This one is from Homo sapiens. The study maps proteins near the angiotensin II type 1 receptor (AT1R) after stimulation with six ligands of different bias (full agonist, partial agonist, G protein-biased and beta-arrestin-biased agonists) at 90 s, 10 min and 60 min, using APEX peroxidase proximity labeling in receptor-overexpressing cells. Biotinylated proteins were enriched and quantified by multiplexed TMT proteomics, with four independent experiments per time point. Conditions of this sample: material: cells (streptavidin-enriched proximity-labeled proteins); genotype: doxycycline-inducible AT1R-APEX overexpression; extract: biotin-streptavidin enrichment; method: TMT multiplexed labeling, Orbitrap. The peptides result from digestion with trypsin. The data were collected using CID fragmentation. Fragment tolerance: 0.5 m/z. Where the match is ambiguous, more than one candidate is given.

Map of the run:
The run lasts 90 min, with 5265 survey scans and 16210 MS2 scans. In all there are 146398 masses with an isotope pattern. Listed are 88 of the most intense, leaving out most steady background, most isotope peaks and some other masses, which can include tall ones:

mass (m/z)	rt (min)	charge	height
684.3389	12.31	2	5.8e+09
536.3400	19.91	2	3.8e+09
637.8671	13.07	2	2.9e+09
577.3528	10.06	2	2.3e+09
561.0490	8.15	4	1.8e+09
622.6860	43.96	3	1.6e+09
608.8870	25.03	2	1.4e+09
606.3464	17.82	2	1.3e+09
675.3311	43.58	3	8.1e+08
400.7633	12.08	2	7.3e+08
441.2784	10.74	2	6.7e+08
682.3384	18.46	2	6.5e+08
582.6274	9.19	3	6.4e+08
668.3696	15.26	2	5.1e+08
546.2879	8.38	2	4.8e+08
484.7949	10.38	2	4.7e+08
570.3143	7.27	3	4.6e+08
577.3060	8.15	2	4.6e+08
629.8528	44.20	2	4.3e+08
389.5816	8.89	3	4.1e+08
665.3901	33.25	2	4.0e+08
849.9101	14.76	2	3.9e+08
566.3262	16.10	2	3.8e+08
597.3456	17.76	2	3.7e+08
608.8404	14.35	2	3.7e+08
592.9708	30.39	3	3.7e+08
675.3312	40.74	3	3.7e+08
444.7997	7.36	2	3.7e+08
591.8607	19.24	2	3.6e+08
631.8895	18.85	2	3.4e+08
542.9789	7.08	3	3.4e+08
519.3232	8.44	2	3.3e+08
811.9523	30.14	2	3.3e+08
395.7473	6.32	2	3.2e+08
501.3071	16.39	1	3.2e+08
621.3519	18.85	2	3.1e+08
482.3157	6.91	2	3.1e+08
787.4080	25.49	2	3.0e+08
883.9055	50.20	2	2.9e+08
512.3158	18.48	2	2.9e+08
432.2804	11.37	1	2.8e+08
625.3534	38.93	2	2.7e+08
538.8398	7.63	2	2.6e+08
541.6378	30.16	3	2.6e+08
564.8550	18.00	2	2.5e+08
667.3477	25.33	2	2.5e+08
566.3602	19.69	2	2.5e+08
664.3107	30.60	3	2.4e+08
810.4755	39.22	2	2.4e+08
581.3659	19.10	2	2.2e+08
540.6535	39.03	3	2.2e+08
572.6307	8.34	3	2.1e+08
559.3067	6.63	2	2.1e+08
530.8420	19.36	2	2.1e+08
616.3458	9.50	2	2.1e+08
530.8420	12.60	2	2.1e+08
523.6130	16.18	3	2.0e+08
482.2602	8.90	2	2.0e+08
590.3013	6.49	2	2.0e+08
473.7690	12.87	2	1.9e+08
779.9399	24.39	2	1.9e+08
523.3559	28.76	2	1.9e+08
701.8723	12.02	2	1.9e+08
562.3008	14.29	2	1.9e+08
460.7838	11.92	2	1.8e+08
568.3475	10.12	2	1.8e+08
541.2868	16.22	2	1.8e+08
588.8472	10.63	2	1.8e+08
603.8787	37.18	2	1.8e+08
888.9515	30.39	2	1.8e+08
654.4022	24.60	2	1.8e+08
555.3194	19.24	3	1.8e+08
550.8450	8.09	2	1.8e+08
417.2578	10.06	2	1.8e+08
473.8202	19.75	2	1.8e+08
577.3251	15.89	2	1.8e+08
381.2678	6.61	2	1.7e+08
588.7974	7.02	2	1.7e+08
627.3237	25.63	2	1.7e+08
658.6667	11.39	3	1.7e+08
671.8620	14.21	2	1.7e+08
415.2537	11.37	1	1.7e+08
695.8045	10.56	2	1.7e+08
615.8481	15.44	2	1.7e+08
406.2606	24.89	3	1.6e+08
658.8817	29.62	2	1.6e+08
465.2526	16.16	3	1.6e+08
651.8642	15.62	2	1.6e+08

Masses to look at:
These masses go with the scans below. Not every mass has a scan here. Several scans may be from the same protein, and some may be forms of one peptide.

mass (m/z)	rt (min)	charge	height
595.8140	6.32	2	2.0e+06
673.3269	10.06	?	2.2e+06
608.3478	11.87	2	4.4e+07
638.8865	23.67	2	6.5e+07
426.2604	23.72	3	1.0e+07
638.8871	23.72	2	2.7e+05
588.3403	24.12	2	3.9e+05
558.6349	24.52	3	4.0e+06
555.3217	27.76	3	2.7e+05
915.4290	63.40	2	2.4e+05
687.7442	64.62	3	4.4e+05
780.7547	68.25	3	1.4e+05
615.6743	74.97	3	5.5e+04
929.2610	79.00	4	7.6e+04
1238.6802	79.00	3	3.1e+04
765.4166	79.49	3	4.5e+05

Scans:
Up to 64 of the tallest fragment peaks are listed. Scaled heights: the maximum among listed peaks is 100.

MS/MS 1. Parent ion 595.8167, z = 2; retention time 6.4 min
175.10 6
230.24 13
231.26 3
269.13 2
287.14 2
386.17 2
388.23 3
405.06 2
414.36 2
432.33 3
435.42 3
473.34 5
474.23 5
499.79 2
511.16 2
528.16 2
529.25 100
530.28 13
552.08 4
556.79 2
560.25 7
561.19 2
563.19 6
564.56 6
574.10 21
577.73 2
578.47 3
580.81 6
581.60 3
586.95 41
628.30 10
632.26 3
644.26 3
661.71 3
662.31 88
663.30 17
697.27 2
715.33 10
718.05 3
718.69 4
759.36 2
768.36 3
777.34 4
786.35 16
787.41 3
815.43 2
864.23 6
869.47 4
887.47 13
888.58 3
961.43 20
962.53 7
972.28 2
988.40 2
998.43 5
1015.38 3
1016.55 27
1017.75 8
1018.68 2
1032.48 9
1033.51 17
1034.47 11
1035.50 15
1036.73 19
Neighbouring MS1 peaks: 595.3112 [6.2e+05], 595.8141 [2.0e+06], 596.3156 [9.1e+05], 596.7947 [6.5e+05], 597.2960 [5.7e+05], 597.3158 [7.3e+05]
Assigned peaks: 529.25 (b3), 662.31 (y6), 586.95 (precursor-H2O^2+), 1016.55 (b8), 663.30 (y6 iso1), 786.35 (b6), 887.47 (b7), 530.28 (b3 iso1), 628.30 (b4), 715.33 (b5), 1017.75 (b8 iso1), 175.10 (y1), 563.19 (y5), 998.43 (b8-H2O), 777.34 (y7), 869.47 (b7-H2O), 787.41 (b6 iso1), 388.23 (y3-NH3), 888.58 (b7 iso1), 768.36 (b6-H2O), 644.26 (y6-H2O), 414.36 (b2), 697.27 (b5-H2O), 759.36 (y7-H2O), 405.06 (y3), 287.14 (y2-NH3), 511.16 (b3-H2O), 386.17 (a2)
Putative IDs:
  [TMT6plex]-PSDVSATER: very high, 99%
Protein: USP6 N-terminal-like protein (USP6NL, Q92738)

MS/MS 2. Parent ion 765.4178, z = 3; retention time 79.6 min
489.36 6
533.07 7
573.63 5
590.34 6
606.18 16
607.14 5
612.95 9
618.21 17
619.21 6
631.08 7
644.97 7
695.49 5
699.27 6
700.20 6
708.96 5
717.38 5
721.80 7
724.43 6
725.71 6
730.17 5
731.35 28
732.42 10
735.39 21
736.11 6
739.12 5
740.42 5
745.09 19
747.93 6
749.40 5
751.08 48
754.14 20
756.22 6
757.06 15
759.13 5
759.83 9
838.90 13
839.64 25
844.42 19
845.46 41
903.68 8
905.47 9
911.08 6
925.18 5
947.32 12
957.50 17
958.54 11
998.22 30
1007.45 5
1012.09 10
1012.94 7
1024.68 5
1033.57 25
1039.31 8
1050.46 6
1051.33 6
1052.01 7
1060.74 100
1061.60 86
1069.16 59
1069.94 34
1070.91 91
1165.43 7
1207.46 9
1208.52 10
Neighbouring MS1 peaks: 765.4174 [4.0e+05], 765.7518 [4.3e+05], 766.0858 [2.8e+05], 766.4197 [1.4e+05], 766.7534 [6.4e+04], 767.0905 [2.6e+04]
Assigned peaks: 1060.74 (b18^2+), 845.46 (b14^2+), 731.35 (b5), 844.42 (b6), 618.21 (b4), 957.50 (b7), 606.18 (y5), 838.90 (y15^2+), 947.32 (y17^2+), 958.54 (b7 iso1), 732.42 (b5 iso1), 612.95 (y11^2+), 1207.46 (y11-NH3), 903.68 (y16^2+), 619.21 (b4 iso1), 489.36 (b3), 725.71 (y13^2+), 607.14 (y5 iso1)
Putative IDs:
  [TMT6plex]-ATSELILLPVTGLEC[Carbamidomethyl]VGDR, carrying a sodium ion in place of a proton (+21.982 Da) at an undetermined site: high, 90%
Protein: tRNA (34-2'-O)-methyltransferase regulator WDR6 (WDR6, Q9NNW5)

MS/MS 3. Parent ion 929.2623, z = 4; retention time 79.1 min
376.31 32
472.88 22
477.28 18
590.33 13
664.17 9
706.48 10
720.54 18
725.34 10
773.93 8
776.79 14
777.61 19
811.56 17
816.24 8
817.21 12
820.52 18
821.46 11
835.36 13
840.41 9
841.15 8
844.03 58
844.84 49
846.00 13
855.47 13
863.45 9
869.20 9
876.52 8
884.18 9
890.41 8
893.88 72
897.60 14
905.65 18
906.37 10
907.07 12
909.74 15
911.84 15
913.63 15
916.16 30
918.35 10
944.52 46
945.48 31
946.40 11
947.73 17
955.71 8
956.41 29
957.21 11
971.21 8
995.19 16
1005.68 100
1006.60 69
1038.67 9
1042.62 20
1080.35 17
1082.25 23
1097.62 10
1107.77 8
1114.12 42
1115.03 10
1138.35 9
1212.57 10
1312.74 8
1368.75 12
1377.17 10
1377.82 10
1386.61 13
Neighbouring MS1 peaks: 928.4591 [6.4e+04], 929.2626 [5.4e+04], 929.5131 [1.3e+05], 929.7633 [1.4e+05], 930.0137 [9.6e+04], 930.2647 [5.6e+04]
Assigned peaks: 1005.68 (b18-H2O^2+), 893.88 (y15^2+), 844.03 (y14^2+), 944.52 (y7), 376.31 (y1), 945.48 (y7 iso1), 472.88 (y7^2+), 477.28 (y2), 905.65 (b16-H2O^2+), 590.33 (y3), 1377.82 (y11), 1212.57 (b9), 1138.35 (y20^2+), 816.24 (b5)
Putative IDs:
  [TMT6plex]-QESNQIGPEGGILSSTTVPLVQASFPEGALTK[TMT6plex]: high, 90%
Protein: Ankyrin-3 (ANK3, Q12955)

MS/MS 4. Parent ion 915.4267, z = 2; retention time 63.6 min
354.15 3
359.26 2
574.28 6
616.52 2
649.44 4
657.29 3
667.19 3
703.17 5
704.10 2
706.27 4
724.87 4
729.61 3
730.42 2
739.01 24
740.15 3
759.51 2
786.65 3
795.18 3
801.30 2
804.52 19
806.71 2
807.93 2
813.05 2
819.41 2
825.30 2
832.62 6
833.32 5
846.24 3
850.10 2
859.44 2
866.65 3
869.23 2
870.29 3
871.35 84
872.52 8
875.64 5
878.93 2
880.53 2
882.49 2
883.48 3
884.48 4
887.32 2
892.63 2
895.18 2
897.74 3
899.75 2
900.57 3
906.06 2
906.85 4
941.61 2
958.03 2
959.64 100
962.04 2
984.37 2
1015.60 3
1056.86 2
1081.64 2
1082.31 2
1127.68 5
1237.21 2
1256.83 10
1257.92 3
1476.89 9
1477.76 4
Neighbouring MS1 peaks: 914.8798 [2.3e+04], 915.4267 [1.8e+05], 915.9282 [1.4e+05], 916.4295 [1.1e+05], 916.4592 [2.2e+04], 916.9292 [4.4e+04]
Assigned peaks: 959.64 (b7), 871.35 (y8), 1256.83 (b10), 1476.89 (b12), 872.52 (y8 iso1), 574.28 (y5), 703.17 (y6), 1127.68 (b9), 1477.76 (b12 iso1), 1257.92 (b10 iso1), 354.15 (y3), 759.51 (b5), 941.61 (b7-H2O), 359.26 (b1), 704.10 (y6 iso1)
Putative IDs:
  [TMT6plex]-ELGDDSLPAEGYMGF: very high, 99%
Protein: Ankyrin-3 (ANK3, Q12955)

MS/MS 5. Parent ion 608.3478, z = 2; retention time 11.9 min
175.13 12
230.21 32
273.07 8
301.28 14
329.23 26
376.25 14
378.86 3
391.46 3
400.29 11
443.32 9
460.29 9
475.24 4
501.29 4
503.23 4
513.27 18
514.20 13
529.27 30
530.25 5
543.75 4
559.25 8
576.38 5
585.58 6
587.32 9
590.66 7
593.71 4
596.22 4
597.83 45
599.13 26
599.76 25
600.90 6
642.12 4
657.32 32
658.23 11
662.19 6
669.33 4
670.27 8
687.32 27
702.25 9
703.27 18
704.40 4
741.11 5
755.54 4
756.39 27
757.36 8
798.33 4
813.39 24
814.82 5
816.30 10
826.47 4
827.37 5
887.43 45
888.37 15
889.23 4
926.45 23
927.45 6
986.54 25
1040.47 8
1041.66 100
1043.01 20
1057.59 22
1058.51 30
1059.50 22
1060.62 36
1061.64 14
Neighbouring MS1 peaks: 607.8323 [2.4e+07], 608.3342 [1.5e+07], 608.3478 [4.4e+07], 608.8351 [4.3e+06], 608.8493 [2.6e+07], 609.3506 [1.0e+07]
Assigned peaks: 1041.66 (b8), 887.43 (y8), 657.32 (b4), 529.27 (b3), 756.39 (b5), 687.32 (y6), 599.13 (precursor-H2O^2+), 329.23 (b1), 813.39 (b6), 926.45 (b7), 888.37 (y8 iso1), 301.28 (a1), 175.13 (y1), 658.23 (b4 iso1), 400.29 (b2), 816.30 (y7), 460.29 (y4), 670.27 (y6-NH3), 559.25 (y5), 273.07 (y2-NH3), 757.36 (b5 iso1), 927.45 (b7 iso1), 530.25 (b3 iso1), 798.33 (y7-H2O), 501.29 (a3), 669.33 (y6-H2O)
Putative IDs:
  [TMT6plex]-VAEQVGIDR: very high, 99%
Protein: Phosphatidylinositol-binding clathrin assembly protein (PICALM, Q13492)

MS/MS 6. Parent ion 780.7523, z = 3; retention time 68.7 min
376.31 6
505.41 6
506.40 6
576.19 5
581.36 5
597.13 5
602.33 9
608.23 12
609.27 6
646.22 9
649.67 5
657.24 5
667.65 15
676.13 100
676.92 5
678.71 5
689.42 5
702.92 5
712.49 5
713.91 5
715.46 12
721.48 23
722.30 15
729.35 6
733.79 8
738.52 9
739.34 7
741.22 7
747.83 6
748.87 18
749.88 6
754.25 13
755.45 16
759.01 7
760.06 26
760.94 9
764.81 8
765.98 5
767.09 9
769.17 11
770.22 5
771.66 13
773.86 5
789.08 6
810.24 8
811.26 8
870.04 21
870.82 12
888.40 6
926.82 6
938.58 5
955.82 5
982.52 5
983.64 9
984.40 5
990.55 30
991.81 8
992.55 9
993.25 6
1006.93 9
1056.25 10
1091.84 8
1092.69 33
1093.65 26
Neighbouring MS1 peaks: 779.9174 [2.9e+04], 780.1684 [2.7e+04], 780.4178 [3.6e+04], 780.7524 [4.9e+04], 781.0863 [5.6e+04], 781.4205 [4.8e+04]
Assigned peaks: 676.13 (y10^2+), 990.55 (b8), 721.48 (b5), 870.04 (b15^2+), 748.87 (b13-H2O^2+), 608.23 (b4), 602.33 (y3), 733.79 (y11^2+), 609.27 (b4 iso1), 376.31 (y1)
Putative IDs:
  [TMT6plex]-GSYAIPGDC[Carbamidomethyl]GPPLSDLLK[TMT6plex], carrying a sodium ion in place of a proton (+21.982 Da) at an undetermined site: low, 40%
Protein: Serine/threonine-protein kinase STK11 (STK11, Q15831), if the peptide is right

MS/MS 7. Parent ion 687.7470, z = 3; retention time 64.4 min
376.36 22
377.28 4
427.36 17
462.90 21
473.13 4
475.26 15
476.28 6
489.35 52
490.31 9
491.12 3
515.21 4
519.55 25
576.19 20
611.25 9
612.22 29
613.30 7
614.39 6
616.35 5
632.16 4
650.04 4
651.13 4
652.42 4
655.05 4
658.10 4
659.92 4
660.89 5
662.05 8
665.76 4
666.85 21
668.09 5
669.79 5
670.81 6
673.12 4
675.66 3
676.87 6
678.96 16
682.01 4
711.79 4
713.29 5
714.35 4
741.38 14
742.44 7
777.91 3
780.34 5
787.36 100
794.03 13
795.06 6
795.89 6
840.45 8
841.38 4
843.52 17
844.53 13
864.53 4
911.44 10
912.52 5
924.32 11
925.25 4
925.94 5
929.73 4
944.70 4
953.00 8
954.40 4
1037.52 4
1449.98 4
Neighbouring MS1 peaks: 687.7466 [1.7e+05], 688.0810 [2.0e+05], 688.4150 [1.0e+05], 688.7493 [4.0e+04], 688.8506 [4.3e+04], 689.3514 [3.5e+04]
Assigned peaks: 787.36 (y13^2+), 489.35 (b3), 612.22 (y3), 519.55 (b9^2+), 376.36 (y1), 462.90 (b8^2+), 576.19 (b10^2+), 843.52 (b15^2+), 427.36 (b7^2+), 475.26 (y2), 741.38 (y4), 794.03 (b14^2+), 924.32 (b8), 911.44 (y6), 490.31 (b3 iso1), 611.25 (b11^2+), 840.45 (y5), 613.30 (y3 iso1), 742.44 (y4 iso1), 476.28 (y2 iso1), 912.52 (y6 iso1), 660.89 (b12^2+), 377.28 (y1 iso1), 1037.52 (b9), 841.38 (y5 iso1), 925.25 (b8 iso1)
Putative IDs:
  [TMT6plex]-SGDPPLGALLAVEHVK[TMT6plex]: high, 90%
Protein: Bifunctional glutamate/proline--tRNA ligase (EPRS1, P07814)

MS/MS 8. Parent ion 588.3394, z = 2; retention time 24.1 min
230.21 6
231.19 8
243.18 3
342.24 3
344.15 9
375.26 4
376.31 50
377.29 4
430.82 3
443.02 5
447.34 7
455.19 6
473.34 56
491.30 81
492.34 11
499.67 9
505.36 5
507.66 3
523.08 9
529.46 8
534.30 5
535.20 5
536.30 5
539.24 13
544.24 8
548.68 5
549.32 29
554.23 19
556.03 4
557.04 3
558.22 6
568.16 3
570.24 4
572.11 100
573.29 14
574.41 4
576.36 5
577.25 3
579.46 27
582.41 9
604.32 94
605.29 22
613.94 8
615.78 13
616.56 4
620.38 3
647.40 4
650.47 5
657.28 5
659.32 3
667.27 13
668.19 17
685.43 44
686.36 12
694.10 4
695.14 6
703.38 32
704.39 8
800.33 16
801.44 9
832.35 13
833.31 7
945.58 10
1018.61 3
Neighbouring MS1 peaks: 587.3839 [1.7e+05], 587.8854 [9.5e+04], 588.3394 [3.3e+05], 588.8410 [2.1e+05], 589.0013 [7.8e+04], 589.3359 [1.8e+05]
Assigned peaks: 572.11 (b5), 604.32 (y3), 491.30 (y2), 473.34 (b4 or y6^2+), 376.31 (y1), 685.43 (b6), 703.38 (y4), 579.46 (precursor-H2O^2+), 605.29 (y3 iso1), 554.23 (b5-H2O), 800.33 (b7), 573.29 (b5 iso1), 667.27 (b6-H2O), 832.35 (y5), 686.36 (b6 iso1), 492.34 (y2 iso1), 945.58 (y6), 801.44 (b7 iso1), 344.15 (b3), 704.39 (y4 iso1), 231.19 (b2), 544.24 (a5), 833.31 (y5 iso1), 455.19 (b4-H2O), 377.29 (y1 iso1)
Putative IDs:
  TELEVLDK[TMT6plex]: very high, 99%
Protein: Intersectin-2 (ITSN2, Q9NZM3)

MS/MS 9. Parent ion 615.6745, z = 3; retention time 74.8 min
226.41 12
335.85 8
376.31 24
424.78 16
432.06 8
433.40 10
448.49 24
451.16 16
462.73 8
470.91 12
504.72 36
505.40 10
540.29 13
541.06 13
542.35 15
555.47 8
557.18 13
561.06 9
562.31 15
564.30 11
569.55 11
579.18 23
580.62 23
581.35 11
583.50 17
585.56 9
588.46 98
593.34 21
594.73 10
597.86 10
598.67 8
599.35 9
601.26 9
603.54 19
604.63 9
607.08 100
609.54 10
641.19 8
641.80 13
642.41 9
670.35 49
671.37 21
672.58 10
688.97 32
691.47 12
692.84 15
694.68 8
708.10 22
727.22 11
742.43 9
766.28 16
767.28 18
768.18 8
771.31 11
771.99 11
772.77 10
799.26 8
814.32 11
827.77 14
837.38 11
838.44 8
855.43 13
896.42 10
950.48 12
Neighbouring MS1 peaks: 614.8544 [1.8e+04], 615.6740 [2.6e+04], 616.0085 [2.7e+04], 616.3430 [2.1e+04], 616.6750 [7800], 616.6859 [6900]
Assigned peaks: 588.46 (y10^2+), 670.35 (b4), 504.72 (b7^2+), 688.97 (b11-H2O^2+), 671.37 (b4 iso1), 767.28 (b5), 451.16 (y3), 766.28 (y6), 557.18 (b3), 950.48 (y8), 771.31 (b12^2+), 564.30 (y4), 837.38 (y7), 597.86 (b9^2+), 641.19 (b10^2+), 768.18 (b5 iso1)
Putative IDs:
  [TMT6plex]-NVNIPQLADSLFER: very high, 99%
Protein: Phosphatidylinositol-binding clathrin assembly protein (PICALM, Q13492)

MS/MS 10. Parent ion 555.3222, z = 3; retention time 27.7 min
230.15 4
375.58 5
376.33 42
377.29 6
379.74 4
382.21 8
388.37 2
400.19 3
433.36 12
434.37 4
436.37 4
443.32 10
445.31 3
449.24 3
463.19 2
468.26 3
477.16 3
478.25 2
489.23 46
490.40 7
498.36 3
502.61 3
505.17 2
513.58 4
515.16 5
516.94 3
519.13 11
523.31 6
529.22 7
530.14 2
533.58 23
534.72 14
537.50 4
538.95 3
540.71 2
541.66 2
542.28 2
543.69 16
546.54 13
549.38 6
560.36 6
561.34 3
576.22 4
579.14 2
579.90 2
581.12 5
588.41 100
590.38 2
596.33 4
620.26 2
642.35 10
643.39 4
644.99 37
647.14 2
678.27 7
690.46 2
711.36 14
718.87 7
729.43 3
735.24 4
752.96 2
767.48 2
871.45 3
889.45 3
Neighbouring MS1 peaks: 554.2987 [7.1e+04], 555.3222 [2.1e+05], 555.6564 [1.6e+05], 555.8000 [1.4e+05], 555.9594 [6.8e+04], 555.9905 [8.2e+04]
Assigned peaks: 588.41 (b9^2+), 489.23 (y2), 376.33 (y1), 644.99 (b10^2+), 543.69 (b8-H2O^2+), 711.36 (b5-H2O), 642.35 (b4), 490.40 (y2 iso1), 529.22 (b3), 377.29 (y1 iso1), 560.36 (y3), 643.39 (b4 iso1), 729.43 (b5), 889.45 (b6), 468.26 (y6^2+), 561.34 (y3 iso1), 388.37 (y5^2+), 530.14 (b3 iso1)
Putative IDs:
  [TMT6plex]-EAVLSC[Carbamidomethyl]SQALK[TMT6plex]: very high, 99%
Protein: Superkiller complex protein 3 (SKIC3, Q6PGP7)

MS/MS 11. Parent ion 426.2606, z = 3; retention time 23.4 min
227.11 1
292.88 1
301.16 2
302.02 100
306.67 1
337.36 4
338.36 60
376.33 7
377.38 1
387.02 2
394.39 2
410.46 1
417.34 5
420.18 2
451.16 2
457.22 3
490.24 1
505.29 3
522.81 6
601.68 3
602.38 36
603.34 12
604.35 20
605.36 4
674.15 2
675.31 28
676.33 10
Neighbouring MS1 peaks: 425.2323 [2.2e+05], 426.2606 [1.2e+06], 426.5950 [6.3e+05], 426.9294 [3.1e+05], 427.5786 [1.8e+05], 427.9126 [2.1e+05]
Assigned peaks: 302.02 (y3^2+), 338.36 (b4^2+), 602.38 (y3), 675.31 (b4), 604.35 (b3), 603.34 (y3 iso1), 676.33 (b4 iso1), 376.33 (y1), 605.36 (b3 iso1), 337.36 (y4^2+), 457.22 (b2), 505.29 (y2), 451.16 (b6^2+), 377.38 (y1 iso1)
Putative IDs:
  [TMT6plex]-VQFAPEK[TMT6plex]: high, 90%
  [TMT6plex]-QMDAILK[TMT6plex]: very low, 10%
The fragments do not clearly separate these candidates.

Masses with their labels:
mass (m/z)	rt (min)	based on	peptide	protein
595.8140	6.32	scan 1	[TMT6plex]-PSDVSATER	USP6NL
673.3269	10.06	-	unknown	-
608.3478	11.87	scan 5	[TMT6plex]-VAEQVGIDR	PICALM
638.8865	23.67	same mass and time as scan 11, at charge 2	[TMT6plex]-VQFAPEK[TMT6plex]	-
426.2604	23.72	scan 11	[TMT6plex]-VQFAPEK[TMT6plex]	-
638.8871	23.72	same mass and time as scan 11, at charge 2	[TMT6plex]-VQFAPEK[TMT6plex]	-
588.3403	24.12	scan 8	TELEVLDK[TMT6plex]	ITSN2
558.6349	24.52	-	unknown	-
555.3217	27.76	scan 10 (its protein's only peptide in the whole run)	[TMT6plex]-EAVLSC[Carbamidomethyl]SQALK[TMT6plex]	SKIC3 (rests on one peptide)
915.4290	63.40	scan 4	[TMT6plex]-ELGDDSLPAEGYMGF	ANK3
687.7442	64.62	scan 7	[TMT6plex]-SGDPPLGALLAVEHVK[TMT6plex]	EPRS1
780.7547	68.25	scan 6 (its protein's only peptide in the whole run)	[TMT6plex]-GSYAIPGDC[Carbamidomethyl]GPPLSDLLK[TMT6plex], carrying a sodium ion in place of a proton (+21.982 Da) at an undetermined site (only a guess)	STK11, if the peptide is right (rests on one peptide)
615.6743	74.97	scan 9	[TMT6plex]-NVNIPQLADSLFER	PICALM
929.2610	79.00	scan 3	[TMT6plex]-QESNQIGPEGGILSSTTVPLVQASFPEGALTK[TMT6plex]	ANK3
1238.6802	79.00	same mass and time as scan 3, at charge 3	[TMT6plex]-QESNQIGPEGGILSSTTVPLVQASFPEGALTK[TMT6plex]	ANK3
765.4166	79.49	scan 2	[TMT6plex]-ATSELILLPVTGLEC[Carbamidomethyl]VGDR and a sodium ion in place of a proton (+21.982 Da), position not fixed by the fragments	WDR6

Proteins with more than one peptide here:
- Scans 3 and 4: 2 peptides of Ankyrin-3 (ANK3, Q12955). These scans cover residues 891-905 and 1142-1173 of its 4377 residues.
- Scans 5 and 9: 2 peptides of Phosphatidylinositol-binding clathrin assembly protein (PICALM, Q13492). These scans cover residues 53-66 and 253-261 of its 652 residues.